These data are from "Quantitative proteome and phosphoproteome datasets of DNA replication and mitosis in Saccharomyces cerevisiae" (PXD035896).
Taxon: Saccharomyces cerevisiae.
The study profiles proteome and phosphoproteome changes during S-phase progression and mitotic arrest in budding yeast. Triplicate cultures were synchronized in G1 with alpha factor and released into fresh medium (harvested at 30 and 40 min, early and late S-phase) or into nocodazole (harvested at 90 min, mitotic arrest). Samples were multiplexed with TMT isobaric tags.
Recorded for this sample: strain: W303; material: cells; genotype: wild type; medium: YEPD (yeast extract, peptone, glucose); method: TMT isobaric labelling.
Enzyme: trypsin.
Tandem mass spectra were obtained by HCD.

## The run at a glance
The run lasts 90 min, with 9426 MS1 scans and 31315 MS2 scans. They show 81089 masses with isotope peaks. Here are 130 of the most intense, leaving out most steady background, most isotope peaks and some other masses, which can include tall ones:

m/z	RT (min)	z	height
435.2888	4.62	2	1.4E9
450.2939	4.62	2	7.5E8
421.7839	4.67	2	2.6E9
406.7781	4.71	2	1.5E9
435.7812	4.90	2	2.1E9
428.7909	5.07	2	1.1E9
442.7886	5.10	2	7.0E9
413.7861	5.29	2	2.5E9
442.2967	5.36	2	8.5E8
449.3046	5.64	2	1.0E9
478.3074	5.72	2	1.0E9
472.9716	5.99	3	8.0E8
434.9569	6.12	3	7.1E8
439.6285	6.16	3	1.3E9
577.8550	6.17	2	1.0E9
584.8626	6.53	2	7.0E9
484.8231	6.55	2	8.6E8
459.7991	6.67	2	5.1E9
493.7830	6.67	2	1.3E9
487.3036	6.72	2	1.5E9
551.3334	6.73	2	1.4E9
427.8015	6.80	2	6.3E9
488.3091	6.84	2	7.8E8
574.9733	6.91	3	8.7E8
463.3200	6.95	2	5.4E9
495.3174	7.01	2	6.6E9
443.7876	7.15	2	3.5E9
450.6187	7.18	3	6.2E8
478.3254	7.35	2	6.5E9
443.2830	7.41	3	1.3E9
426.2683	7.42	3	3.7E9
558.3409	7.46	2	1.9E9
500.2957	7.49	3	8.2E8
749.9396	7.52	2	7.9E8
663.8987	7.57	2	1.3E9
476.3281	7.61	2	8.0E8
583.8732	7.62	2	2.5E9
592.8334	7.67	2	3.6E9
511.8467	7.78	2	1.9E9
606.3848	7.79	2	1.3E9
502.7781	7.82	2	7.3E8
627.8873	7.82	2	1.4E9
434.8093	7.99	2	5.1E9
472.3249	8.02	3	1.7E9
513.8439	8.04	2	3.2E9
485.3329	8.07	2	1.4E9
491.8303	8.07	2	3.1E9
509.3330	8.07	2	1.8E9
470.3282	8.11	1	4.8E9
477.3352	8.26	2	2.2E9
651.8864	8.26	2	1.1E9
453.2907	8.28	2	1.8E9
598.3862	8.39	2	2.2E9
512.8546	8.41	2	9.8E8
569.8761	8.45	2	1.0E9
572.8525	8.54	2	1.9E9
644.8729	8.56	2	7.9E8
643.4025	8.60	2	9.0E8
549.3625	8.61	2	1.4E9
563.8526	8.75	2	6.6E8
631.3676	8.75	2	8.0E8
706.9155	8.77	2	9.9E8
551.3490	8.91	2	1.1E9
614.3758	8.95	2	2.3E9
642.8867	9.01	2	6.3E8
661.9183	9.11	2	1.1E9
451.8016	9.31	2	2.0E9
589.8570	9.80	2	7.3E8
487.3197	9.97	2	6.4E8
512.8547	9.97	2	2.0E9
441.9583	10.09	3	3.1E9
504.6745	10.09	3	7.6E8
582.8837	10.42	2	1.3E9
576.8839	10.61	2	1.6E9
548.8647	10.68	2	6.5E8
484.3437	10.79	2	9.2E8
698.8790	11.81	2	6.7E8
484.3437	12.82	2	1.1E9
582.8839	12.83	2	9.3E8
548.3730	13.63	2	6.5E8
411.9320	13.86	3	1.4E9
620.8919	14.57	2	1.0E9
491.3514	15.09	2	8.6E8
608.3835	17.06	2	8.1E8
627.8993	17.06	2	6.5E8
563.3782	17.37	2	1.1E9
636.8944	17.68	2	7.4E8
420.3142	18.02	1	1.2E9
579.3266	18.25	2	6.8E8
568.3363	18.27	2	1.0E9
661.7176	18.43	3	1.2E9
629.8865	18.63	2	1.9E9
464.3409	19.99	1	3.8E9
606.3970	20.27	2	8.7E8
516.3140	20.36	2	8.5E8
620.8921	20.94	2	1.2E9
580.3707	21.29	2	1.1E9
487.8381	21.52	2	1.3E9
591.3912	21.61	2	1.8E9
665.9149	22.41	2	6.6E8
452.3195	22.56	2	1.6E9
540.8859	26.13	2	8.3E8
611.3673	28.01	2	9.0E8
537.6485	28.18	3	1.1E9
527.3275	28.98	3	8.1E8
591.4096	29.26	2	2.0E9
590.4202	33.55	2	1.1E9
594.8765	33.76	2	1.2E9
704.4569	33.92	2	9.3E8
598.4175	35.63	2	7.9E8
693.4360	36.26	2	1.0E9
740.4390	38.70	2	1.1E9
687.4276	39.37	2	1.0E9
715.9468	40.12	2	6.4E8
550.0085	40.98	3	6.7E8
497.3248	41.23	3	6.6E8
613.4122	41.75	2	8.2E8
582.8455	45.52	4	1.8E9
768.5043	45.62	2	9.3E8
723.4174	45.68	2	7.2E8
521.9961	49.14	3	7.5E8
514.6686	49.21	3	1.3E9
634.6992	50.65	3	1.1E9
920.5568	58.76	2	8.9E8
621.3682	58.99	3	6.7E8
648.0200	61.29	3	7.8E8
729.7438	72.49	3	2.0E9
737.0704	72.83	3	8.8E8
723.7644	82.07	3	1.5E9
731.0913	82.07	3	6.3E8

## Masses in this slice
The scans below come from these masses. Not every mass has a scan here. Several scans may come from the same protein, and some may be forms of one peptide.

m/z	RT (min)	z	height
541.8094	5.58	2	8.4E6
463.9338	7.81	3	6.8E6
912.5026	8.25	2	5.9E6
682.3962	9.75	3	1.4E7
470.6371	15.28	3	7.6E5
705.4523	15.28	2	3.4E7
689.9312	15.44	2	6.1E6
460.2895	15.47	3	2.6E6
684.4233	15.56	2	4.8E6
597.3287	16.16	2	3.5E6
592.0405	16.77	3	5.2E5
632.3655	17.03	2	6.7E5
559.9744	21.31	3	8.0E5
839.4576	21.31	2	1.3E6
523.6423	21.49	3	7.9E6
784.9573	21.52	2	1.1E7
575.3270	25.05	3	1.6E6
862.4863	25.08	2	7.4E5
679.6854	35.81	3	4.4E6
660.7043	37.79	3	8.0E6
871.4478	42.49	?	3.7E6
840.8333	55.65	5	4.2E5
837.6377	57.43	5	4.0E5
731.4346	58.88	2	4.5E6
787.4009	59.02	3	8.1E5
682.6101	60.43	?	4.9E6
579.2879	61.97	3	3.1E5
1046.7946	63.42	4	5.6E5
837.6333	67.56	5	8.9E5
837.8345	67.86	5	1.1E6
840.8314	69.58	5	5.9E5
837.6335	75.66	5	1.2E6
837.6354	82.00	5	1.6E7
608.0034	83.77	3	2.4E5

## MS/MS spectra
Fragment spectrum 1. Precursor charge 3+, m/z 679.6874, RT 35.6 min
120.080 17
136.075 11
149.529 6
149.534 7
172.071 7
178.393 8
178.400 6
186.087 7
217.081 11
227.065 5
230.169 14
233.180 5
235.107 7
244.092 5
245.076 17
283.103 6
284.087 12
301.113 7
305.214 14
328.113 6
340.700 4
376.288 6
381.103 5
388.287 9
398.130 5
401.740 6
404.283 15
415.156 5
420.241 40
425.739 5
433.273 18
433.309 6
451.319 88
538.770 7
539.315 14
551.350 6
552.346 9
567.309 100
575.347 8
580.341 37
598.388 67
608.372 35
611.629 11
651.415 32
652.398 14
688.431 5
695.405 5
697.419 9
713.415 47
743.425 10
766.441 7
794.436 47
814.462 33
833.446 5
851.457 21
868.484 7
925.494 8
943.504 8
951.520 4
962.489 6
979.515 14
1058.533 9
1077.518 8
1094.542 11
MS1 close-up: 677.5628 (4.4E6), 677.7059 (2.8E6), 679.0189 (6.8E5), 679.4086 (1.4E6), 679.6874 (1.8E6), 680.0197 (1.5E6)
Identified fragments: {"120.080": "imm. F", "172.071": "int NG", "186.087": "int GQ", "217.081": "int TD", "227.065": "int DE-H2O", "244.092": "int QD", "245.076": "int DE", "301.113": "int GQD", "305.214": "tag ion", "415.156": "int NGQD", "420.241": "b_1", "433.309": "y_1-H2O", "451.319": "y_1", "539.315": "a_2", "567.309": "b_2", "598.388": "y_2", "652.398": "a_3", "695.405": "y_3-H2O", "713.415": "y_3", "766.441": "a_4", "794.436": "b_4", "814.462": "y_4", "833.446": "b_5-H2O", "851.457": "b_5", "925.494": "y_5-H2O", "943.504": "y_5", "951.520": "a_6", "962.489": "b_6-NH3", "979.515": "b_6", "1058.533": "y_6", "1077.518": "b_7-NH3", "1094.542": "b_7"}
Proposed peptides:
#1 [TMTpro]-DFLNGQDETDFK[TMTpro]	0.99
Protein: Glutathione-independent glyoxalase HSP31 (HSP31, Q04432)

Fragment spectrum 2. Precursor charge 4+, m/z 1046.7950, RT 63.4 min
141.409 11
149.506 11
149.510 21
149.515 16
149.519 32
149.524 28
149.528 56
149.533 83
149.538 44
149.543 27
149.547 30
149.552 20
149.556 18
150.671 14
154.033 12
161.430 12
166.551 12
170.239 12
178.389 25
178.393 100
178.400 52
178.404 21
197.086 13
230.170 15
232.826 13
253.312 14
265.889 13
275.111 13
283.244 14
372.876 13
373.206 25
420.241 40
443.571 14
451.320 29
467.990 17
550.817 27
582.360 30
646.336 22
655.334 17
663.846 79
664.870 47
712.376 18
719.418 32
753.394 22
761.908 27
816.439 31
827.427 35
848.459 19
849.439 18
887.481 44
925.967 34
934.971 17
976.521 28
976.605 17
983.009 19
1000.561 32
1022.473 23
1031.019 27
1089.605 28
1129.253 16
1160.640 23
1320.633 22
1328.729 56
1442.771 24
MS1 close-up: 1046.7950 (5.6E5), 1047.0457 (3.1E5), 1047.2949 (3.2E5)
Identified fragments: {"420.241": "b_1", "451.320": "y_1", "582.360": "y_2", "646.336": "b_3", "664.870": "y_9^2", "719.418": "y_3", "816.439": "b_5", "848.459": "y_4", "887.481": "b_6", "976.521": "y_5", "1000.561": "b_7", "1089.605": "y_6", "1160.640": "y_7", "1328.729": "y_9", "1442.771": "y_10"}
Proposed peptides:
#1 [TMTpro]-DPEVAAIM[Oxidation]QDPVMQSILQQAQQNPAALQEHMK[TMTpro]	0.55
#2 [TMTpro]-DPEVAAIMQDPVM[Oxidation]QSILQQAQQNPAALQEHMK[TMTpro]	0.35
These differ only in where the modification sits.
Protein: Heat shock protein STI1 (STI1, P15705)

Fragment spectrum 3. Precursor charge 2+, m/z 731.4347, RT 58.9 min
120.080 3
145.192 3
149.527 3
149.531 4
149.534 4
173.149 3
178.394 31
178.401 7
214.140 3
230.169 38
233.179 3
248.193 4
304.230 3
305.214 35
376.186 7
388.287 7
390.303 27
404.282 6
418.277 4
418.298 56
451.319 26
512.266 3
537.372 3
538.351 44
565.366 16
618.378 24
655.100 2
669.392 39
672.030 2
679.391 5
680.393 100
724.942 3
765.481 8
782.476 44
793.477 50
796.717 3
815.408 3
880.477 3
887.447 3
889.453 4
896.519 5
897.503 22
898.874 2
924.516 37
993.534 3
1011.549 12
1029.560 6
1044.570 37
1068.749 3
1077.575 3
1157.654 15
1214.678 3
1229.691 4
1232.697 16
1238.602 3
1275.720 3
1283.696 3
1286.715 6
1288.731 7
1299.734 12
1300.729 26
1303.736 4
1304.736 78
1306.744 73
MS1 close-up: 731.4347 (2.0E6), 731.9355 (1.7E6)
Identified fragments: {"120.080": "imm. F", "305.214": "tag ion", "376.186": "int FDI", "390.303": "a_1", "418.298": "b_1", "451.319": "y_1", "537.372": "a_2", "538.351": "y_2", "565.366": "b_2", "669.392": "y_3", "680.393": "b_3", "765.481": "a_4", "782.476": "y_4", "793.477": "b_4", "880.477": "y_5-NH3", "896.519": "a_5", "897.503": "y_5", "924.516": "b_5", "993.534": "b_6-H2O", "1011.549": "b_6", "1044.570": "y_6"}
Proposed peptides:
#1 [TMTpro]-LFDIMSK[TMTpro]	0.99
Protein: Glycogenin-1 (GLG1, P36143)

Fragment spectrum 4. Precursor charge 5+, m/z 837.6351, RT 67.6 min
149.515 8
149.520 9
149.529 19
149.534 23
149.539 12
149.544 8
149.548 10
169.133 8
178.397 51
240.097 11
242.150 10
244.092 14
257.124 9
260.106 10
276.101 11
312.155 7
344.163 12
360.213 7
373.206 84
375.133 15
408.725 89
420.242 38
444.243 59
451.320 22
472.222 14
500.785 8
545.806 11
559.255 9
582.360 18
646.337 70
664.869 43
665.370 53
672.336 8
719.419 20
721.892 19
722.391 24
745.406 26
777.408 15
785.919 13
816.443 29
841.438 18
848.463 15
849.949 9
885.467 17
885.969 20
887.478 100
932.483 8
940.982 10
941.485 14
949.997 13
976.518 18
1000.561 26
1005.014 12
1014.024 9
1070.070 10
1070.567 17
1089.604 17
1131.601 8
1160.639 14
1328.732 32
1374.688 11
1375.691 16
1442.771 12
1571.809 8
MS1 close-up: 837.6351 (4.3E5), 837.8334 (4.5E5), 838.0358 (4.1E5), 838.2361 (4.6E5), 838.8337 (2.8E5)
Identified fragments: {"242.150": "int LQ", "244.092": "int QD", "257.124": "int QQ", "260.106": "int MQ", "276.101": "int M[Oxidation]Q", "312.155": "int DPV", "344.163": "int PVM[Oxidation]", "360.213": "y_3^2", "375.133": "int MQD", "420.242": "b_1", "451.320": "y_1", "472.222": "int PVM[Oxidation]Q", "559.255": "int PVM[Oxidation]QS", "582.360": "y_2", "646.337": "b_3", "664.869": "y_9^2", "665.370": "y_9^2 13C", "672.336": "int PVM[Oxidation]QSI", "719.419": "y_3", "721.892": "y_10^2", "722.391": "y_10^2 13C", "745.406": "b_4", "777.408": "y_11-NH3^2", "785.919": "y_11^2", "816.443": "b_5", "841.438": "y_12-NH3^2", "848.463": "y_4", "849.949": "y_12^2", "885.467": "y_13^2", "885.969": "y_13^2 13C", "887.478": "b_6", "940.982": "y_14-NH3^2", "941.485": "y_14-NH3^2 13C", "976.518": "y_5", "1000.561": "b_7", "1005.014": "y_15-NH3^2", "1070.070": "y_16^2", "1070.567": "y_16^2 13C", "1089.604": "y_6", "1131.601": "b_8", "1160.639": "y_7", "1328.732": "y_9", "1374.688": "b_10", "1375.691": "b_10 13C", "1442.771": "y_10"}
Proposed peptides:
#1 [TMTpro]-DPEVAAIMQDPVM[Oxidation]QSILQQAQQNPAALQEHMK[TMTpro]	0.98
Protein: Heat shock protein STI1 (STI1, P15705)

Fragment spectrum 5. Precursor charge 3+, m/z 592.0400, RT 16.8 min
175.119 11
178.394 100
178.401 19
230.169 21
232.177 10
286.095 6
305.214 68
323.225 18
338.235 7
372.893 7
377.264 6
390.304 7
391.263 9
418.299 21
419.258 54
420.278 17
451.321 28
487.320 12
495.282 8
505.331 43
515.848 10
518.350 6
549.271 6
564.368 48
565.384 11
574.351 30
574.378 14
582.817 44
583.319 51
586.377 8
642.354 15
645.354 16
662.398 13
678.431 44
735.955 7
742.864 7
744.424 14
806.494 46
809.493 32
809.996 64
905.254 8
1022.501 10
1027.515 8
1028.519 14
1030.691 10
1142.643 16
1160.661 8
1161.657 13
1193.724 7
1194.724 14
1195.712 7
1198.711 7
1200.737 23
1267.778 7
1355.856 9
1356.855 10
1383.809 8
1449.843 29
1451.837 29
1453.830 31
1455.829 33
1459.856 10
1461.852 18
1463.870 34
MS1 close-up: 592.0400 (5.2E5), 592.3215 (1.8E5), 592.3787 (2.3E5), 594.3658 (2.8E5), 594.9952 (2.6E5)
Identified fragments: {"305.214": "tag ion", "391.263": "a_1", "419.258": "b_1", "451.321": "y_1", "515.848": "y_3^2", "565.384": "y_4^2", "645.354": "b_3", "662.398": "b_6^2", "678.431": "y_6^2", "744.424": "b_4", "1030.691": "y_3", "1355.856": "y_6", "1356.855": "y_6 13C"}
Proposed peptides:
#1 [TMTpro]-NPEVFK[TMTpro]K[TMTpro]	0.80
Protein: Heat shock protein STI1 (STI1, P15705), if the peptide is right

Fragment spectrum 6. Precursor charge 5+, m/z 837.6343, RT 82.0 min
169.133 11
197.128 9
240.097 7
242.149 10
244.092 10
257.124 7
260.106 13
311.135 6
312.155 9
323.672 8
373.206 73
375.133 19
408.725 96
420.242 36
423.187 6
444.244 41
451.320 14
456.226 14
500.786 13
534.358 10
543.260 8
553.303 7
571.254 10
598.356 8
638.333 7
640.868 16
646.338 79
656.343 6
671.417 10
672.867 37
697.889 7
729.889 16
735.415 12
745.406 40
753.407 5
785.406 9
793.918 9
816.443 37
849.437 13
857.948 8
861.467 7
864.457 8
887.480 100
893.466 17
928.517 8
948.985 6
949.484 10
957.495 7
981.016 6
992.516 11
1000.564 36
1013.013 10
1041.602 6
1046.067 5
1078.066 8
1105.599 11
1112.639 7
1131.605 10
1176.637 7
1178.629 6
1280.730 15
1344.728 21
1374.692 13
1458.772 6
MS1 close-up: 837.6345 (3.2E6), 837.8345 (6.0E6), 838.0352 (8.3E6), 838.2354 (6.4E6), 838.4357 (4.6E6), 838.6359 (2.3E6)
Same precursor as scan 4, but 14 min later. A modification may sit on another residue here, which would move the fragments between the two sites. The peaks in common include that scan's b_3, b_4, b_5, b_6, b_7, b_8, b_10 and y_1.
Identified fragments: {"169.133": "int PV-CO", "197.128": "int PV", "242.149": "int LQ", "244.092": "int QD", "257.124": "int QQ", "260.106": "int MQ", "312.155": "int DPV", "375.133": "int MQD", "420.242": "b_1", "451.320": "y_1", "456.226": "int PVMQ", "534.358": "y_2-CH4SO", "543.260": "int PVMQS", "553.303": "y_6^2", "598.356": "y_2", "640.868": "y_9-CH4SO^2", "646.338": "b_3", "656.343": "int PVMQSI", "671.417": "y_3-CH4SO", "672.867": "y_9^2", "697.889": "y_10-CH4SO^2", "729.889": "y_10^2", "735.415": "y_3", "745.406": "b_4", "785.406": "y_11-NH3^2", "793.918": "y_11^2", "816.443": "b_5", "849.437": "y_12-NH3^2", "857.948": "y_12^2", "861.467": "y_13-CH4SO^2", "864.457": "y_4", "887.480": "b_6", "893.466": "y_13^2", "928.517": "y_5-CH4SO", "948.985": "y_14-NH3^2", "949.484": "y_14-NH3^2 13C", "957.495": "y_14^2", "992.516": "y_5", "1000.564": "b_7", "1013.013": "y_15-NH3^2", "1041.602": "y_6-CH4SO", "1046.067": "y_16-CH4SO^2", "1078.066": "y_16^2", "1105.599": "y_6", "1112.639": "y_7-CH4SO", "1131.605": "b_8", "1176.637": "y_7", "1280.730": "y_9-CH4SO", "1344.728": "y_9", "1374.692": "b_10", "1458.772": "y_10"}
Proposed peptides:
#1 [TMTpro]-DPEVAAIMQDPVMQSILQQAQQNPAALQEHM[Oxidation]K[TMTpro]	0.99
Protein: Heat shock protein STI1 (STI1, P15705)

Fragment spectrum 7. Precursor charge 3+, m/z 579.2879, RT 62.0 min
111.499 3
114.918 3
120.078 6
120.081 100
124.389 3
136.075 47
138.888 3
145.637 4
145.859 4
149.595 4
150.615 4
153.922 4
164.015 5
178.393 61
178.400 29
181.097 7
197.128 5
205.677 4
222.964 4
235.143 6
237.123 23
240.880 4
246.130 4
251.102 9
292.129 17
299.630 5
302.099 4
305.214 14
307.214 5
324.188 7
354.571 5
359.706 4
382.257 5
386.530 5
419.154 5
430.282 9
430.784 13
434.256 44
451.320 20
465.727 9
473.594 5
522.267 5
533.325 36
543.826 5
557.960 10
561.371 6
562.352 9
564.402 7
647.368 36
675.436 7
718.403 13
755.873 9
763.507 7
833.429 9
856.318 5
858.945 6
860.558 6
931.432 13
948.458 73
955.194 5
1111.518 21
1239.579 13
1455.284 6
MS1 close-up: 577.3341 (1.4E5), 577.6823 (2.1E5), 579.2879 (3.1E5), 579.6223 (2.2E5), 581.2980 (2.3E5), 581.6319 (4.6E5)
Identified fragments: {"120.081": "imm. F", "136.075": "imm. Y", "237.123": "y_2", "292.129": "int YQ", "302.099": "int ADD", "305.214": "tag ion", "434.256": "b_1", "533.325": "b_2", "647.368": "b_3", "718.403": "b_4", "833.429": "b_5", "931.432": "b_6-NH3", "948.458": "b_6", "1111.518": "b_7", "1239.579": "b_8"}
Proposed peptides:
#1 [TMTpro]-EVNADDYQIFFA	0.99
Protein: Glutathione-independent glyoxalase HSP31 (HSP31, Q04432)

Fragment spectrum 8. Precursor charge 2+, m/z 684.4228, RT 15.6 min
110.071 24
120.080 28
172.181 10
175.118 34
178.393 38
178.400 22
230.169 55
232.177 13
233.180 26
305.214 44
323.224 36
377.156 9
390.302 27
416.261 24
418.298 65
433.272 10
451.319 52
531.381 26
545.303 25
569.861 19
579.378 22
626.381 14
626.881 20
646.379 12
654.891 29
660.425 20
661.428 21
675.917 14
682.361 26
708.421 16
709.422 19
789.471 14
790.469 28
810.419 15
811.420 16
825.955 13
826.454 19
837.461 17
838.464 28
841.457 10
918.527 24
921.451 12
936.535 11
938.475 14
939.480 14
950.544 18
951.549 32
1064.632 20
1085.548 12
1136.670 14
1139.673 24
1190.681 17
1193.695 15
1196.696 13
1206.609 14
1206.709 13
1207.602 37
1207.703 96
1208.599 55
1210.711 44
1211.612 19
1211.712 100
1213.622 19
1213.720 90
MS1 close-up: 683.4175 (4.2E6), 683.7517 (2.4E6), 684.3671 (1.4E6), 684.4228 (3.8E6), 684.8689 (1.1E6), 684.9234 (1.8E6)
Identified fragments: {"305.214": "tag ion", "390.302": "a_1", "418.298": "b_1", "451.319": "y_1", "531.381": "b_2", "579.378": "y_3", "660.425": "b_3", "708.421": "y_4", "789.471": "b_4", "837.461": "y_5", "950.544": "y_6"}
Proposed peptides:
#1 [TMTpro]-LLEEAGK[TMTpro]	0.80
#2 [TMTpro]-IIEEAGK[TMTpro]	0.15
The I/L forms fit the peaks equally well.
Protein: Glycogenin-1 (GLG1, P36143) (or a close relative)

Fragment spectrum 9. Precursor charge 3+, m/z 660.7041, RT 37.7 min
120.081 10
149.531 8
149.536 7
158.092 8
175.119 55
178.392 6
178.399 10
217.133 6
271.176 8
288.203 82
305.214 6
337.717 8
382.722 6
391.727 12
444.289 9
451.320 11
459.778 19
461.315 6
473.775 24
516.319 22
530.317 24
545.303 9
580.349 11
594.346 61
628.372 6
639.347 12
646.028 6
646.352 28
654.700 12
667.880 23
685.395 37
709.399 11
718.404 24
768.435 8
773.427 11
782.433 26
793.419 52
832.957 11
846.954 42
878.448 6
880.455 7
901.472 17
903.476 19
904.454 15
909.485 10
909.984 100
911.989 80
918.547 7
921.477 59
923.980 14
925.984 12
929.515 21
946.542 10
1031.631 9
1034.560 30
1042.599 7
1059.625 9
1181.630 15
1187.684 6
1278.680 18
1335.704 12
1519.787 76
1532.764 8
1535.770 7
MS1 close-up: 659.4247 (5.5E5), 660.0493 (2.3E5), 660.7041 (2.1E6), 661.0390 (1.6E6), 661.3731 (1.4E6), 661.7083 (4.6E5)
Identified fragments: {"120.081": "imm. F", "158.092": "y_1-NH3", "175.119": "y_1", "271.176": "y_2-NH3", "288.203": "y_2", "305.214": "tag ion", "391.727": "b_5-NH3^2", "461.315": "b_1", "473.775": "b_6^2", "530.317": "b_7^2", "545.303": "y_4", "594.346": "b_8^2", "628.372": "b_3-NH3", "646.352": "y_5", "654.700": "precursor-H2O^3", "667.880": "b_9^2", "685.395": "b_4-NH3", "709.399": "b_10-H2O^2", "718.404": "b_10^2", "773.427": "b_11-H2O^2", "782.433": "b_11^2", "793.419": "y_6", "846.954": "b_12^2", "903.476": "y_7-H2O", "904.454": "y_7-NH3", "918.547": "a_6", "921.477": "y_7", "929.515": "b_6-NH3", "946.542": "b_6", "1031.631": "a_7", "1034.560": "y_8", "1042.599": "b_7-NH3", "1059.625": "b_7", "1181.630": "y_9", "1187.684": "b_8", "1278.680": "y_10", "1335.704": "y_11", "1519.787": "y_13"}
Proposed peptides:
#1 [TMTpro]-RPSGPFIQFTQEIR	0.99
Protein: Intrastrand cross-link recognition protein (IXR1, P33417)

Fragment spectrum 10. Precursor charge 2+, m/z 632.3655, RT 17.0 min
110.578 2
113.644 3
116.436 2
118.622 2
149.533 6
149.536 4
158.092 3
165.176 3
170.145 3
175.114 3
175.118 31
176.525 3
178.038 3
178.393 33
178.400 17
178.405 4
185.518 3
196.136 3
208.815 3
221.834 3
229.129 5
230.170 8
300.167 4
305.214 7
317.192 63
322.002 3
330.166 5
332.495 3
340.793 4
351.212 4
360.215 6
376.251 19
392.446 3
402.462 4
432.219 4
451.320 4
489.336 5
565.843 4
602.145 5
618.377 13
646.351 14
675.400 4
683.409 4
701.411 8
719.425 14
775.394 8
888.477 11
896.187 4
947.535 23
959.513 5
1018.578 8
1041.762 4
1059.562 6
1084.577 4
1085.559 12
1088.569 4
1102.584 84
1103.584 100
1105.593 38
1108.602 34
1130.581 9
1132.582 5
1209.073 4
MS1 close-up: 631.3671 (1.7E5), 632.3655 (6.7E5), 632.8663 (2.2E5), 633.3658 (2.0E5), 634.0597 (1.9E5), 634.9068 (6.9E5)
Identified fragments: {"158.092": "y_1-NH3", "175.118": "y_1", "229.129": "y_2-NH3", "300.167": "y_3-NH3", "305.214": "tag ion", "317.192": "y_3", "330.166": "int TLD", "376.251": "b_1", "432.219": "y_4", "489.336": "b_2", "618.377": "b_3", "646.351": "y_6", "701.411": "b_4-H2O", "719.425": "b_4", "775.394": "y_7", "888.477": "y_8", "947.535": "b_6", "1018.578": "b_7"}
Proposed peptides:
#1 [TMTpro]-ALETLDAAR	0.99
Protein: Heat shock protein STI1 (STI1, P15705)

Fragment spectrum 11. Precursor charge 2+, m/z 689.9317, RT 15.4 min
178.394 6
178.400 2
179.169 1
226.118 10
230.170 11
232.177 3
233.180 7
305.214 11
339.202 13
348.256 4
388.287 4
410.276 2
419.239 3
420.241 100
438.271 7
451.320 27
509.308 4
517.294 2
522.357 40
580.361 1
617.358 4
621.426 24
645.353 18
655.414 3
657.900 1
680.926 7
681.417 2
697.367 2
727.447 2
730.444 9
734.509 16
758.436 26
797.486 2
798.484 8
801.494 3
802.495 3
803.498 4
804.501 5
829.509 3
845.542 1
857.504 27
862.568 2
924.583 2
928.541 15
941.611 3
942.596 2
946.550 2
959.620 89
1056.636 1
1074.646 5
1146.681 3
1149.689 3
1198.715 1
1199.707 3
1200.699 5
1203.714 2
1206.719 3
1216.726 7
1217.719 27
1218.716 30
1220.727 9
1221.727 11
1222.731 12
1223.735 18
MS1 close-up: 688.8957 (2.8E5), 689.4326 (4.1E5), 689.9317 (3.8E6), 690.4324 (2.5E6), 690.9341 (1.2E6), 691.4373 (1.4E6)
Identified fragments: {"226.118": "int PQ", "305.214": "tag ion", "339.202": "int PQL", "420.241": "b_1", "438.271": "int PQLV", "451.320": "y_1", "509.308": "int PQLVA", "517.294": "b_2", "522.357": "y_2", "617.358": "a_3", "621.426": "y_3", "645.353": "b_3", "680.926": "precursor-H2O^2", "681.417": "precursor-NH3^2", "730.444": "a_4", "734.509": "y_4", "758.436": "b_4", "829.509": "a_5", "845.542": "y_5-NH3", "857.504": "b_5", "862.568": "y_5", "928.541": "b_6", "942.596": "y_6-NH3", "959.620": "y_6"}
Proposed peptides:
#1 [TMTpro]-DPQLVAK[TMTpro]	0.99
Protein: Heat shock protein STI1 (STI1, P15705) (or a close relative)

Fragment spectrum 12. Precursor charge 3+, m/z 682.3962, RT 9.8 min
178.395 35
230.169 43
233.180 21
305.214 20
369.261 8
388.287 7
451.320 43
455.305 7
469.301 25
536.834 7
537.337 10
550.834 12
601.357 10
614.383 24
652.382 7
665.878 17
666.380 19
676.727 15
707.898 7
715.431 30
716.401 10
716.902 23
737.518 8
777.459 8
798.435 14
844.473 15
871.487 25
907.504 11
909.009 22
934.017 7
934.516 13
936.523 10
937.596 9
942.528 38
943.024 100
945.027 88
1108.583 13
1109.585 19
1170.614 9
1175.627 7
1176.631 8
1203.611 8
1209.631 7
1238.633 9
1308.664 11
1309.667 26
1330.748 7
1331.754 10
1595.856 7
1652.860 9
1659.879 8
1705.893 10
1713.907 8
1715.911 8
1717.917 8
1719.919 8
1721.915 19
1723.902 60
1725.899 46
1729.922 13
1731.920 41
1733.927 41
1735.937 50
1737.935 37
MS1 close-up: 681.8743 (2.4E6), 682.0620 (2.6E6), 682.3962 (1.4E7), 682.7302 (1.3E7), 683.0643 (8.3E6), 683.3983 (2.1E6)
Identified fragments: {"305.214": "tag ion", "369.261": "b_1^2", "451.320": "y_1", "469.301": "b_3^2", "550.834": "b_4^2", "601.357": "b_5^2", "614.383": "y_2", "665.878": "b_6^2", "666.380": "b_6^2 13C", "676.727": "precursor-NH3^3", "715.431": "y_3", "716.401": "b_7^2", "737.518": "b_1", "844.473": "y_4", "937.596": "b_3", "1108.583": "y_6", "1308.664": "y_8", "1330.748": "b_6", "1331.754": "b_6 13C"}
Proposed peptides:
#1 [TMTpro]-K[TMTpro]AEYTETYK[TMTpro]	0.99
Protein: Intrastrand cross-link recognition protein (IXR1, P33417)

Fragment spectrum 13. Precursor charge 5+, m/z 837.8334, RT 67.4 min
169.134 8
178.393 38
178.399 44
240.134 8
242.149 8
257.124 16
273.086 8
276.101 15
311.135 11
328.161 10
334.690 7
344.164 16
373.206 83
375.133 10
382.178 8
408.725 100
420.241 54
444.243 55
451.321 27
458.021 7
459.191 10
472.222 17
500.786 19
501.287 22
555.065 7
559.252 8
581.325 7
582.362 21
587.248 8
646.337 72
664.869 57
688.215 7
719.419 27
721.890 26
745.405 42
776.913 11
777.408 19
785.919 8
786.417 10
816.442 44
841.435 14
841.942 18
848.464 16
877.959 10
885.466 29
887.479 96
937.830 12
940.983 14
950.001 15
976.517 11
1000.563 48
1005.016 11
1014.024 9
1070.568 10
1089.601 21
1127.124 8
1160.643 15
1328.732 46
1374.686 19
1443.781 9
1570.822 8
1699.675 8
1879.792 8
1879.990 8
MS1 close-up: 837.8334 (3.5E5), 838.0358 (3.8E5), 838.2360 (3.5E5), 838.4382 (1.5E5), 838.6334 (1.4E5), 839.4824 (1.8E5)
Identified fragments: {"240.134": "int PAA", "242.149": "int LQ", "257.124": "int QQ", "276.101": "int M[Oxidation]Q", "328.161": "int AQQ", "344.164": "int PVM[Oxidation]", "375.133": "int MQD", "420.241": "b_1", "451.321": "y_1", "459.191": "int DPVM[Oxidation]", "472.222": "int PVM[Oxidation]Q", "559.252": "int PVM[Oxidation]QS", "581.325": "int PEVAAI", "582.362": "y_2", "646.337": "b_3", "664.869": "y_9^2", "719.419": "y_3", "721.890": "y_10^2", "745.405": "b_4", "776.913": "y_11-H2O^2", "777.408": "y_11-NH3^2", "785.919": "y_11^2", "786.417": "y_11^2 13C", "816.442": "b_5", "841.435": "y_12-NH3^2", "841.942": "y_12-NH3^2 13C", "848.464": "y_4", "885.466": "y_13^2", "887.479": "b_6", "937.830": "y_22^3", "940.983": "y_14-H2O^2", "950.001": "y_14^2", "976.517": "y_5", "1000.563": "b_7", "1005.016": "y_15-H2O^2", "1014.024": "y_15^2", "1070.568": "y_16^2", "1089.601": "y_6", "1160.643": "y_7", "1328.732": "y_9", "1374.686": "b_10", "1570.822": "b_12"}
Proposed peptides:
#1 [TMTpro]-DPEVAAIMQDPVM[Oxidation]QSILQQ[Deamidated]AQQNPAALQEHMK[TMTpro]	0.40
#2 [TMTpro]-DPEVAAIMQDPVM[Oxidation]QSILQQAQQNPAALQEHMK[TMTpro] selected as M+1	0.35
#3 [TMTpro]-DPEVAAIMQDPVM[Oxidation]QSILQ[Deamidated]QAQQNPAALQEHMK[TMTpro]	0.10
Protein: Heat shock protein STI1 (STI1, P15705)

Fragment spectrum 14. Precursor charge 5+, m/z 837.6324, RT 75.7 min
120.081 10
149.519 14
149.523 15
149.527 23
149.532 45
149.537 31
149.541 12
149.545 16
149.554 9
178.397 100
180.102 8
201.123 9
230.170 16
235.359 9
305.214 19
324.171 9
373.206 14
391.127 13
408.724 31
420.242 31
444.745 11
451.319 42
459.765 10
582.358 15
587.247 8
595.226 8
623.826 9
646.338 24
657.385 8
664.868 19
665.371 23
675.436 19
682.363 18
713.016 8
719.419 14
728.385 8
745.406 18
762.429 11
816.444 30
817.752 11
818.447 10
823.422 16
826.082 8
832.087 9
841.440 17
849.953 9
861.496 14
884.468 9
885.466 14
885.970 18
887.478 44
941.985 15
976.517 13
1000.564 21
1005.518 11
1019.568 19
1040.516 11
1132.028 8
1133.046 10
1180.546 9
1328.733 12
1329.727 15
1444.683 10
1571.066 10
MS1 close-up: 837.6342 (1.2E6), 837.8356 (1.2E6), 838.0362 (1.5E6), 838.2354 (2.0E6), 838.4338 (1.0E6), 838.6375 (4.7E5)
Identified fragments: {"305.214": "tag ion", "420.242": "b_1", "451.319": "y_1", "582.358": "y_2", "646.338": "b_3", "664.868": "y_9^2", "665.371": "y_9^2 13C", "719.419": "y_3", "745.406": "b_4", "816.444": "b_5", "841.440": "y_12-NH3^2", "849.953": "y_12^2", "885.466": "y_13^2", "885.970": "y_13^2 13C", "887.478": "b_6", "976.517": "y_5", "1000.564": "b_7", "1328.733": "y_9", "1329.727": "y_9 13C"}
Proposed peptides:
#1 [TMTpro]-DPEVAAIMQDPVM[Oxidation]QSILQQAQQNPAALQEHMK[TMTpro]	0.45
#2 [TMTpro]-DPEVAAIM[Oxidation]QDPVMQSILQQAQQNPAALQEHMK[TMTpro]	0.45
These differ only in where the modification sits.
Protein: Heat shock protein STI1 (STI1, P15705)

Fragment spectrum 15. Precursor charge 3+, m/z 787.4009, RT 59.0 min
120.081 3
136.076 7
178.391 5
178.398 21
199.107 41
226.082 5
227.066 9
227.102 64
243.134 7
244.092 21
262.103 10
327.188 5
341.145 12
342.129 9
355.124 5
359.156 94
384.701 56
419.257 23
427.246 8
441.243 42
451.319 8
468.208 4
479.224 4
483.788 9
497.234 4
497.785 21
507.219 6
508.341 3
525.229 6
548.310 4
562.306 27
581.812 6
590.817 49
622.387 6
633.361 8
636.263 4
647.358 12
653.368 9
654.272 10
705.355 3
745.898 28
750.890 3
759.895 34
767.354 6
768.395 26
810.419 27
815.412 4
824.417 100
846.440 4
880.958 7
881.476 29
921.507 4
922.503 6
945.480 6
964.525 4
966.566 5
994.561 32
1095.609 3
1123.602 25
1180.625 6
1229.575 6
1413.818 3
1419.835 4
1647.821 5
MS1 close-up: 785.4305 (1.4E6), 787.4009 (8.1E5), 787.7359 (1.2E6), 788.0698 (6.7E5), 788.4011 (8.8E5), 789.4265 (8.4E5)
Identified fragments: no assignments
Proposed peptides: unassigned

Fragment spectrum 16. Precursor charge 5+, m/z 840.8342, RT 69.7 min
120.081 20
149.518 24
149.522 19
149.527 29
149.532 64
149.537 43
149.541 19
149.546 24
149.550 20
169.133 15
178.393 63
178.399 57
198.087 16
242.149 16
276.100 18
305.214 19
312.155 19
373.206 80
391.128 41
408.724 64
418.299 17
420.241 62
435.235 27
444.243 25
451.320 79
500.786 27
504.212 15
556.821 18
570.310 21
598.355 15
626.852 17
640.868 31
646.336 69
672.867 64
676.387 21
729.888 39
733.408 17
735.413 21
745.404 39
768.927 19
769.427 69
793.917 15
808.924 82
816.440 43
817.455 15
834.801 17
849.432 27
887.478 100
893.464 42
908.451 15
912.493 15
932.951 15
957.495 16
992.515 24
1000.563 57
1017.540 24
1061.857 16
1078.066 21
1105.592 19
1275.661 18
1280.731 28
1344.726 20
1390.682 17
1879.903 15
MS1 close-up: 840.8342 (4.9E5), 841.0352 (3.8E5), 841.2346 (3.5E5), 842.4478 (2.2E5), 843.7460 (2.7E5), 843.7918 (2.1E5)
Relative to scan 4, this peptide measures about 16.00 Da heavier. Shared peaks include that scan's b_1, b_3, b_4, b_5, b_6, b_7 and y_1. Shifted by that mass: scan 4's b_10 to 1390.682, y_2 to 598.355, y_3 to 735.413, y_5 to 992.515, y_6 to 1105.592.
Identified fragments: {"242.149": "int VAA", "305.214": "tag ion", "312.155": "int DPV", "391.128": "int M[Oxidation]QD", "420.241": "b_1", "451.320": "y_1", "504.212": "int IM[Oxidation]QD", "598.355": "y_2", "640.868": "y_9-CH4SO^2", "646.336": "b_3", "672.867": "y_9^2", "729.888": "y_10^2", "735.413": "y_3", "745.404": "b_4", "793.917": "y_11^2", "816.440": "b_5", "849.432": "y_12-NH3^2", "887.478": "b_6", "893.464": "y_13^2", "957.495": "y_14^2", "992.515": "y_5", "1000.563": "b_7", "1078.066": "y_16^2", "1105.592": "y_6", "1275.661": "b_9", "1280.731": "y_9-CH4SO", "1344.726": "y_9", "1390.682": "b_10"}
Proposed peptides:
#1 [TMTpro]-DPEVAAIM[Oxidation]QDPVMQSILQQAQQNPAALQEHM[Oxidation]K[TMTpro]	0.95
Protein: Heat shock protein STI1 (STI1, P15705)

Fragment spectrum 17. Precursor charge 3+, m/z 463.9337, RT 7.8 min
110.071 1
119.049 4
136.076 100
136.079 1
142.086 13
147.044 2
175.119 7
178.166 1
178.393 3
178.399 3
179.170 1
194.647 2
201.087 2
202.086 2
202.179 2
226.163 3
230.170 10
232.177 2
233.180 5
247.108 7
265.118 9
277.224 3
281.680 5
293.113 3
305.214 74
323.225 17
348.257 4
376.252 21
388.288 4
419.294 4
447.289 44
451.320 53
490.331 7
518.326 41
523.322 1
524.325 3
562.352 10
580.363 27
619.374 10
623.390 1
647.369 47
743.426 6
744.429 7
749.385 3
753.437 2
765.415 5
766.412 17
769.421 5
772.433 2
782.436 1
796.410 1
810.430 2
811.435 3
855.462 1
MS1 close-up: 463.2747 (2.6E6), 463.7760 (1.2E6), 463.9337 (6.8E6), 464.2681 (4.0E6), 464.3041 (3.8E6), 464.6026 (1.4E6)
Identified fragments: {"136.076": "imm. Y", "201.087": "int AE", "226.163": "y_1^2", "265.118": "int EY-CO", "281.680": "y_2-H2O^2", "293.113": "int EY", "305.214": "tag ion", "348.257": "a_1", "376.252": "b_1", "419.294": "a_2", "447.289": "b_2", "451.320": "y_1", "490.331": "a_3", "518.326": "b_3", "562.352": "y_2-H2O", "580.363": "y_2", "619.374": "a_4", "647.369": "b_4", "743.426": "y_3", "782.436": "a_5", "810.430": "b_5"}
Proposed peptides:
#1 [TMTpro]-AAAEYEK[TMTpro]	0.98
Protein: Heat shock protein STI1 (STI1, P15705)

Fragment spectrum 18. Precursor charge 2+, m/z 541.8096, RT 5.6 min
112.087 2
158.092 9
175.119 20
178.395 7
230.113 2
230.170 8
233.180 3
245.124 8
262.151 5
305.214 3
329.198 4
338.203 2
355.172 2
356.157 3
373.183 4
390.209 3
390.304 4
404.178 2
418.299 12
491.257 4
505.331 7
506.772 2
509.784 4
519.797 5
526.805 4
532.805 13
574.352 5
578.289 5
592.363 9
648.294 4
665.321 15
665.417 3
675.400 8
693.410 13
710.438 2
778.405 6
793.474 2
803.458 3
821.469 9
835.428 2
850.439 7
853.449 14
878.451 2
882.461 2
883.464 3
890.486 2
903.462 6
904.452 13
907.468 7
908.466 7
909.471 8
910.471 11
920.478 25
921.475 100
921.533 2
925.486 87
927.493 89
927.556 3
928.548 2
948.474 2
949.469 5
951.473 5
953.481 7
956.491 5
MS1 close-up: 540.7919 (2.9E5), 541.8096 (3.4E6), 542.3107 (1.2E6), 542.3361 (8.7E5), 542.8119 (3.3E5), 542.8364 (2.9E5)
Identified fragments: {"112.087": "imm. R-NH3", "158.092": "y_1-NH3", "175.119": "y_1", "245.124": "y_2-NH3", "262.151": "y_2", "305.214": "tag ion", "373.183": "y_3-NH3", "390.209": "y_3", "390.304": "a_1", "404.178": "int SSTQ", "418.299": "b_1", "491.257": "y_4", "505.331": "b_2", "532.805": "precursor-H2O^2", "574.352": "b_3-H2O", "578.289": "y_5", "592.363": "b_3", "648.294": "y_6-NH3", "665.321": "y_6", "665.417": "a_4", "675.400": "b_4-H2O", "693.410": "b_4", "793.474": "a_5", "803.458": "b_5-H2O", "821.469": "b_5", "890.486": "b_6-H2O"}
Proposed peptides:
#1 [TMTpro]-LSSTQSR	0.95
Protein: Intrastrand cross-link recognition protein (IXR1, P33417)

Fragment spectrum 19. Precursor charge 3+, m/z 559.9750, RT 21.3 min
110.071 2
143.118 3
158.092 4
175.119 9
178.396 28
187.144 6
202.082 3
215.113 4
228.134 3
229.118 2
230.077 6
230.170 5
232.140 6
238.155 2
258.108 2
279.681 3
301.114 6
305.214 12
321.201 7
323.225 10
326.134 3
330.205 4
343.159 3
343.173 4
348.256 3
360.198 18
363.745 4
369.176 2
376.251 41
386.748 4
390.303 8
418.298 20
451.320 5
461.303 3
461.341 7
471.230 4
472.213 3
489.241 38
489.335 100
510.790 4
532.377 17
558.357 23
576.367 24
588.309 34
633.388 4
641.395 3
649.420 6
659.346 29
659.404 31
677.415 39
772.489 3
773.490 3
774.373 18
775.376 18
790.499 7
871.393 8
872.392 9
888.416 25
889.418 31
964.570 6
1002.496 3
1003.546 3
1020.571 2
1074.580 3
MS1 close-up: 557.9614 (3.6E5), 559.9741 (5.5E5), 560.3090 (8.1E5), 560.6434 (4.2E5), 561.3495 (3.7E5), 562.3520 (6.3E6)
Identified fragments: {"158.092": "y_1-NH3", "175.119": "y_1", "202.082": "int ND-CO", "215.113": "y_2-NH3", "228.134": "int LN", "229.118": "int VE", "230.077": "int ND", "232.140": "y_2", "258.108": "int EQ", "301.114": "int NDA", "305.214": "tag ion", "343.159": "int LND", "343.173": "y_3-NH3", "348.256": "a_1", "360.198": "y_3", "376.251": "b_1", "461.341": "a_2", "471.230": "y_4-H2O", "472.213": "y_4-NH3", "489.241": "y_4", "489.335": "b_2", "558.357": "b_3-H2O", "576.367": "b_3", "588.309": "y_5", "649.420": "a_4", "659.346": "y_6", "659.404": "b_4-H2O", "677.415": "b_4", "772.489": "b_5-H2O", "774.373": "y_7", "790.499": "b_5", "871.393": "y_8-NH3", "888.416": "y_8"}
Proposed peptides:
#1 [TMTpro]-AISTLNDAVEQGR	0.99
Protein: Heat shock protein STI1 (STI1, P15705)

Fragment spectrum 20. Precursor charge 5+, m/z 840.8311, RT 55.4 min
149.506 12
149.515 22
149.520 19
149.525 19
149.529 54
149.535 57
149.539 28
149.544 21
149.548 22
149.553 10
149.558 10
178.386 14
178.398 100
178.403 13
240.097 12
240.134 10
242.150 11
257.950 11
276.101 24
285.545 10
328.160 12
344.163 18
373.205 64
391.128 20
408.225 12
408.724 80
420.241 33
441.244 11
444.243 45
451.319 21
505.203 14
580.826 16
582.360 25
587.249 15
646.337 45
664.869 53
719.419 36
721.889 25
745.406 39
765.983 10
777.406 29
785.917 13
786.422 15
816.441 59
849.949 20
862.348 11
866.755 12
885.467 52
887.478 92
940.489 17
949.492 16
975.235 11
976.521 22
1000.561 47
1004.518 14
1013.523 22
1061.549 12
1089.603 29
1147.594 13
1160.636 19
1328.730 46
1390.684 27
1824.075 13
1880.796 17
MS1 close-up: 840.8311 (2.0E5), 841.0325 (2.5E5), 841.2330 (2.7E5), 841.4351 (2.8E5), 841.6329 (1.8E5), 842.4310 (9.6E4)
The same precursor as scan 16, but 14 min earlier. A modification may sit on another residue here, which would move the fragments between the two sites. The peaks in common include that scan's b_1, b_3, b_4, b_5, b_6, b_7, b_10 and y_1.
Identified fragments: {"240.134": "int PAA", "242.150": "int LQ", "276.101": "int M[Oxidation]Q", "328.160": "int QQA", "344.163": "int PVM[Oxidation]", "391.128": "int M[Oxidation]QD", "420.241": "b_1", "441.244": "int LQQA", "451.319": "y_1", "580.826": "y_7^2", "582.360": "y_2", "646.337": "b_3", "664.869": "y_9^2", "719.419": "y_3", "721.889": "y_10^2", "745.406": "b_4", "777.406": "y_11-NH3^2", "785.917": "y_11^2", "786.422": "y_11^2 13C", "816.441": "b_5", "849.949": "y_12^2", "885.467": "y_13^2", "887.478": "b_6", "940.489": "y_14-H2O^2", "949.492": "y_14^2", "976.521": "y_5", "1000.561": "b_7", "1004.518": "y_15-H2O^2", "1013.523": "y_15^2", "1061.549": "y_16-NH3^2", "1089.603": "y_6", "1147.594": "b_8", "1160.636": "y_7", "1328.730": "y_9", "1390.684": "b_10"}
Proposed peptides:
#1 [TMTpro]-DPEVAAIM[Oxidation]QDPVM[Oxidation]QSILQQAQQNPAALQEHMK[TMTpro]	0.99
Protein: Heat shock protein STI1 (STI1, P15705)

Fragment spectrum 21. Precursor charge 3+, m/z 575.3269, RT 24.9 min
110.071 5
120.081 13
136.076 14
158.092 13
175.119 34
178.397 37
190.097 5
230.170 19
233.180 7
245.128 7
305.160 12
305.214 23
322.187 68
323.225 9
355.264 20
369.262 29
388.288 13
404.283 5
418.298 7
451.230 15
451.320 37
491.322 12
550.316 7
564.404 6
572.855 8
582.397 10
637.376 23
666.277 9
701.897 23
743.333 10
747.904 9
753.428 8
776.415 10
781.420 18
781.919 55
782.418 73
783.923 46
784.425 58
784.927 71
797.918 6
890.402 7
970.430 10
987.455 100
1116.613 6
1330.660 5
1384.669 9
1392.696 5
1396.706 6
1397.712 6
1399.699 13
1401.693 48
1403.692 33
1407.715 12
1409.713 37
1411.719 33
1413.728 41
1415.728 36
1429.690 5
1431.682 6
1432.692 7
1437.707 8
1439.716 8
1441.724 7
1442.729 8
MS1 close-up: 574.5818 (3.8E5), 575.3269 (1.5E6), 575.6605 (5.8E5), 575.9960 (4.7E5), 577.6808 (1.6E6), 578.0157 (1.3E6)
Identified fragments: {"120.081": "imm. F", "136.076": "imm. Y", "158.092": "y_1-NH3", "175.119": "y_1", "305.160": "y_2-NH3", "305.214": "tag ion", "322.187": "y_2", "369.262": "b_1^2", "451.230": "y_3", "491.322": "b_3^2", "572.855": "b_4^2", "637.376": "b_5^2", "666.277": "int PFYEE", "701.897": "b_6^2", "743.333": "y_5", "890.402": "y_6", "970.430": "y_7-NH3", "987.455": "y_7"}
Proposed peptides:
#1 [TMTpro]-K[TMTpro]PFYEEFR	0.99
Protein: Intrastrand cross-link recognition protein (IXR1, P33417)

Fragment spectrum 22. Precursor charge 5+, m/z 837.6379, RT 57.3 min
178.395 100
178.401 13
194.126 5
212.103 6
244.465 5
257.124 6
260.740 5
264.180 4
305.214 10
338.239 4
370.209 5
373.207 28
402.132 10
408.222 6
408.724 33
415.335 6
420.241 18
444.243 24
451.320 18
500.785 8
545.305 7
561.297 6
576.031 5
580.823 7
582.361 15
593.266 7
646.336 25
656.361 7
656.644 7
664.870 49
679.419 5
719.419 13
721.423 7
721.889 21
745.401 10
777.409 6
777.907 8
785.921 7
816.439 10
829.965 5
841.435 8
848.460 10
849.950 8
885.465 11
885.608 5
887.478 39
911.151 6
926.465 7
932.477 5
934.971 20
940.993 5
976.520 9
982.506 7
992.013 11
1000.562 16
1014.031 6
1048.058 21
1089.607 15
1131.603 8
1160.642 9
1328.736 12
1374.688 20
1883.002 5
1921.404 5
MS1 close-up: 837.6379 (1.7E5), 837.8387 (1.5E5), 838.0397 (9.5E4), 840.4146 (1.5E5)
The same precursor as scan 4, but 10 min earlier. Shared peaks include scan 4's y_6, y_7, y_9, y_9^2, y_10^2, y_11^2, y_12^2 and y_13^2.
Identified fragments: {"212.103": "int NP", "257.124": "int QQ", "305.214": "tag ion", "370.209": "int LQQ", "420.241": "b_1", "451.320": "y_1", "545.305": "y_6^2", "580.823": "y_7^2", "582.361": "y_2", "646.336": "b_3", "656.361": "y_9-NH3^2", "664.870": "y_9^2", "719.419": "y_3", "721.889": "y_10^2", "745.401": "b_4", "777.409": "y_11-NH3^2", "777.907": "y_11-NH3^2 13C", "785.921": "y_11^2", "816.439": "b_5", "841.435": "y_12-NH3^2", "848.460": "y_4", "849.950": "y_12^2", "885.465": "y_13^2", "887.478": "b_6", "976.520": "y_5", "1000.562": "b_7", "1089.607": "y_6", "1131.603": "b_8", "1160.642": "y_7", "1328.736": "y_9", "1374.688": "b_10"}
Proposed peptides:
#1 [TMTpro]-DPEVAAIMQDPVM[Oxidation]QSILQQAQQNPAALQEHMK[TMTpro]	0.99
Protein: Heat shock protein STI1 (STI1, P15705)

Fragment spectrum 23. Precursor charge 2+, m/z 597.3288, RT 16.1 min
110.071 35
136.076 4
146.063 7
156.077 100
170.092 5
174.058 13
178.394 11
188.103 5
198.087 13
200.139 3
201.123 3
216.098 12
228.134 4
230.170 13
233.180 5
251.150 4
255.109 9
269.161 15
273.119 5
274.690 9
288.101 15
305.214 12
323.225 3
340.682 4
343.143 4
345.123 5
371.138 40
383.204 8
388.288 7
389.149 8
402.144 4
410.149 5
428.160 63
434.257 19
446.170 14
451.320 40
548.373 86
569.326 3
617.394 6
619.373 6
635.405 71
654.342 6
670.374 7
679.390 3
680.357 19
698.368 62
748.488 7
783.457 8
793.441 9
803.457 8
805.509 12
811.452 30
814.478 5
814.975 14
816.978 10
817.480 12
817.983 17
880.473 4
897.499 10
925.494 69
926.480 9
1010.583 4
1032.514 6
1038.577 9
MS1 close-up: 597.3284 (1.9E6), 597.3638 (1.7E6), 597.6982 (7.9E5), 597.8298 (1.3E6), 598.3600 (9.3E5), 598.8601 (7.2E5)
Identified fragments: {"146.063": "a_1", "174.058": "b_1", "255.109": "int NTG-H2O", "273.119": "int NTG", "288.101": "b_2", "305.214": "tag ion", "371.138": "b_3-H2O", "389.149": "b_3", "428.160": "b_4-H2O", "446.170": "b_4", "451.320": "y_1", "548.373": "y_2", "617.394": "y_3-H2O", "635.405": "y_3", "748.488": "y_4", "805.509": "y_5"}
Proposed peptides:
#1 [Acetyl]-MNTGISPK[TMTpro]	0.99
Protein: Intrastrand cross-link recognition protein (IXR1, P33417)

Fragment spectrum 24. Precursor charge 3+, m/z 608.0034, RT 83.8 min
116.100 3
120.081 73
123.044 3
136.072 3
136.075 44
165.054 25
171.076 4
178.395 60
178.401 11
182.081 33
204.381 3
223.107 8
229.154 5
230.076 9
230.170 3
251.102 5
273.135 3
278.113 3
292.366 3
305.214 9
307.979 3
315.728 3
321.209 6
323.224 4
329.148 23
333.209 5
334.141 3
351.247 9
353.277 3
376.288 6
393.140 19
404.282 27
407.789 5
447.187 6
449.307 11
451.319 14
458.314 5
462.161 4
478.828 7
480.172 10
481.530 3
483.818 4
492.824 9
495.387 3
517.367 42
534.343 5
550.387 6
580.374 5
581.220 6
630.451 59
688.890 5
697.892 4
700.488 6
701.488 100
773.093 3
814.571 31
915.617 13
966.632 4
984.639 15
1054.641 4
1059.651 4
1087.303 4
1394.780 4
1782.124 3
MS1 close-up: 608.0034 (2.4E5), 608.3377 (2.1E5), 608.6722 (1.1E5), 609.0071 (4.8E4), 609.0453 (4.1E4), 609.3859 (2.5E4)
Identified fragments: {"120.081": "imm. F", "136.075": "imm. Y", "182.081": "y_1", "223.107": "int SY-CO", "230.076": "int ND", "251.102": "int SY", "278.113": "int YN", "305.214": "tag ion", "329.148": "y_2", "376.288": "a_1", "393.140": "int YND", "404.282": "b_1", "480.172": "int SYND", "517.367": "b_2", "630.451": "b_3", "701.488": "b_4", "814.571": "b_5", "915.617": "b_6", "984.639": "b_7-H2O", "1394.780": "b_10"}
Proposed peptides:
#1 [TMTpro]-VLLALTSYNDVFY	0.99
Protein: Glutathione-independent glyoxalase HSP31 (HSP31, Q04432)

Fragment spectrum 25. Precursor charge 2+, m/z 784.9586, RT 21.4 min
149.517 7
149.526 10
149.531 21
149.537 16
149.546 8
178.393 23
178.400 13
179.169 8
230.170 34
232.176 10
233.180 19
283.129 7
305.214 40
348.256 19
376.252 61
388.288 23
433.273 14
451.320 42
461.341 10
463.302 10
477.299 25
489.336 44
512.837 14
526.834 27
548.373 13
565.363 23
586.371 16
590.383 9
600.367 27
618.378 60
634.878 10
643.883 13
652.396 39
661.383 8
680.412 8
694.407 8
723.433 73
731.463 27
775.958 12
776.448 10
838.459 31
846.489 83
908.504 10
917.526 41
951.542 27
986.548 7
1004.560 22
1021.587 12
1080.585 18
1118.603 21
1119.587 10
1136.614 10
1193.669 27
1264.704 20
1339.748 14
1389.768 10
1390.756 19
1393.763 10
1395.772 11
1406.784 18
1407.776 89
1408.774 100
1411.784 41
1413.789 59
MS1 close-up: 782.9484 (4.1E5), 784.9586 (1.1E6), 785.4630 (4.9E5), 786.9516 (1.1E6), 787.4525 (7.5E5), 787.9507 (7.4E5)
Identified fragments: {"305.214": "tag ion", "348.256": "a_1", "376.252": "b_1", "451.320": "y_1", "461.341": "a_2", "489.336": "b_2", "565.363": "y_2", "590.383": "a_3", "600.367": "b_3-H2O", "618.378": "b_3", "652.396": "y_3", "723.433": "y_4", "731.463": "b_4", "775.958": "precursor-H2O^2", "776.448": "precursor-NH3^2", "838.459": "y_5", "846.489": "b_5", "917.526": "b_6", "951.542": "y_6", "986.548": "b_7-H2O", "1004.560": "b_7", "1080.585": "y_7", "1118.603": "b_8", "1193.669": "y_8"}
Proposed peptides:
#1 [TMTpro]-ALELDASNK[TMTpro]	0.99
Protein: Heat shock protein STI1 (STI1, P15705)

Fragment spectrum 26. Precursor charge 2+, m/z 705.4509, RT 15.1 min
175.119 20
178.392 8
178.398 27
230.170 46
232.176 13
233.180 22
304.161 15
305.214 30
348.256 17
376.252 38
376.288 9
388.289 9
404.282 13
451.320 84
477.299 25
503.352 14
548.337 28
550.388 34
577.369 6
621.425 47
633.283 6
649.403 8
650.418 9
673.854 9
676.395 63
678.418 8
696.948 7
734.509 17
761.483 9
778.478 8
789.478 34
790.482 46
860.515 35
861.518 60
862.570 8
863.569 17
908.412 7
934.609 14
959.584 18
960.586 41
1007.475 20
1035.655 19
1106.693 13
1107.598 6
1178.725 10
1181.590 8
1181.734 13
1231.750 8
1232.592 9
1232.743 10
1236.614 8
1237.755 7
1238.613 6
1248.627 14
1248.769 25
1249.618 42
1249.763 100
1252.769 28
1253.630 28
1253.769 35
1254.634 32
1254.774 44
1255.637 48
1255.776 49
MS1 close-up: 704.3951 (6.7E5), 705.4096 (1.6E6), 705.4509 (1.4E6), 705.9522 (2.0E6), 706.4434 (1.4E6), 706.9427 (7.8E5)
Identified fragments: {"305.214": "tag ion", "348.256": "a_1", "376.252": "b_1", "451.320": "y_1", "477.299": "b_2", "548.337": "b_3", "550.388": "y_2", "621.425": "y_3", "676.395": "b_4", "734.509": "y_4", "761.483": "a_5", "789.478": "b_5", "860.515": "b_6", "862.570": "y_5", "959.584": "b_7"}
Proposed peptides:
#1 [TMTpro]-ATAQIAVK[TMTpro]	0.99
Protein: Heat shock protein STI1 (STI1, P15705)

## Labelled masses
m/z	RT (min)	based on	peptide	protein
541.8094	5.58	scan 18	[TMTpro]-LSSTQSR	IXR1
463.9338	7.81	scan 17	[TMTpro]-AAAEYEK[TMTpro]	STI1
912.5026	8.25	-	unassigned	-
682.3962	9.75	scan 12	[TMTpro]-K[TMTpro]AEYTETYK[TMTpro]	IXR1
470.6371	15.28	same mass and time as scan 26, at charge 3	[TMTpro]-ATAQIAVK[TMTpro]	STI1
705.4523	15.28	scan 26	[TMTpro]-ATAQIAVK[TMTpro]	STI1
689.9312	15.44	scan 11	[TMTpro]-DPQLVAK[TMTpro]	STI1 (or a close relative)
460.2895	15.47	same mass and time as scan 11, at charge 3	[TMTpro]-DPQLVAK[TMTpro]	STI1 (or a close relative)
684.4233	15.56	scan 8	[TMTpro]-LLEEAGK[TMTpro] (I or L uncertain)	GLG1 (or a close relative)
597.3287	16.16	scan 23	[Acetyl]-MNTGISPK[TMTpro]	IXR1
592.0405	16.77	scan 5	[TMTpro]-NPEVFK[TMTpro]K[TMTpro] (uncertain)	STI1, if the peptide is right
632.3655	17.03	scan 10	[TMTpro]-ALETLDAAR	STI1
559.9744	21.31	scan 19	[TMTpro]-AISTLNDAVEQGR	STI1
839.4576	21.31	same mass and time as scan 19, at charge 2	[TMTpro]-AISTLNDAVEQGR	STI1
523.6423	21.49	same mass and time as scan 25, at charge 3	[TMTpro]-ALELDASNK[TMTpro]	STI1
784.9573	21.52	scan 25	[TMTpro]-ALELDASNK[TMTpro]	STI1
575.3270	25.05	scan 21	[TMTpro]-K[TMTpro]PFYEEFR	IXR1
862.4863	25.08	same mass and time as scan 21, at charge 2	[TMTpro]-K[TMTpro]PFYEEFR	IXR1
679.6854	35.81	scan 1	[TMTpro]-DFLNGQDETDFK[TMTpro]	HSP31
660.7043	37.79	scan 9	[TMTpro]-RPSGPFIQFTQEIR	IXR1
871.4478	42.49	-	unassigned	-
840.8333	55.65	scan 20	[TMTpro]-DPEVAAIM[Oxidation]QDPVM[Oxidation]QSILQQAQQNPAALQEHMK[TMTpro]	STI1
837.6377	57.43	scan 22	[TMTpro]-DPEVAAIMQDPVM[Oxidation]QSILQQAQQNPAALQEHMK[TMTpro]	STI1
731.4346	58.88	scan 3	[TMTpro]-LFDIMSK[TMTpro]	GLG1
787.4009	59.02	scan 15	unassigned	-
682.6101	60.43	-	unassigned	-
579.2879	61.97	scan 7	[TMTpro]-EVNADDYQIFFA	HSP31
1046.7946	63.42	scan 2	[TMTpro]-DPEVAAIM[Oxidation]QDPVMQSILQQAQQNPAALQEHMK[TMTpro] (site uncertain)	STI1
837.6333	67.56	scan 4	[TMTpro]-DPEVAAIMQDPVM[Oxidation]QSILQQAQQNPAALQEHMK[TMTpro]	STI1
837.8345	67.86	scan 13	[TMTpro]-DPEVAAIMQDPVM[Oxidation]QSILQQ[Deamidated]AQQNPAALQEHMK[TMTpro] (modification uncertain)	STI1
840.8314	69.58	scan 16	[TMTpro]-DPEVAAIM[Oxidation]QDPVMQSILQQAQQNPAALQEHM[Oxidation]K[TMTpro]	STI1
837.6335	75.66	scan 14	[TMTpro]-DPEVAAIMQDPVM[Oxidation]QSILQQAQQNPAALQEHMK[TMTpro] (site uncertain)	STI1
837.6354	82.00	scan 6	[TMTpro]-DPEVAAIMQDPVMQSILQQAQQNPAALQEHM[Oxidation]K[TMTpro]	STI1
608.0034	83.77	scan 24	[TMTpro]-VLLALTSYNDVFY	HSP31

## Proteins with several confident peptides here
- Scans 1, 7 and 24: 3 peptides of Glutathione-independent glyoxalase HSP31 (HSP31, Q04432). These scans cover residues 6-18, 64-75 and 93-104 of its 237 residues.
- Scans 2, 4, 6, 10, 11, 13, 14, 16, 17, 19, 20, 22, 25 and 26: 7 peptides of Heat shock protein STI1 (STI1, P15705). These scans cover residues 100-108, 157-163, 302-308, 314-326, 471-478, 483-491 and 537-568 of its 589 residues. 1 of the peptides could also come from a close relative. Scan 5 may belong here too.
- Scans 3 and 8: 2 peptides of Glycogenin-1 (GLG1, P36143). These scans cover residues 30-36 and 133-139 of its 616 residues. 1 of the peptides could also come from a close relative.
- Scans 9, 12, 18, 21 and 23: 5 peptides of Intrastrand cross-link recognition protein (IXR1, P33417). These scans cover residues 1-8, 343-349, 408-415, 436-449 and 480-488 of its 597 residues.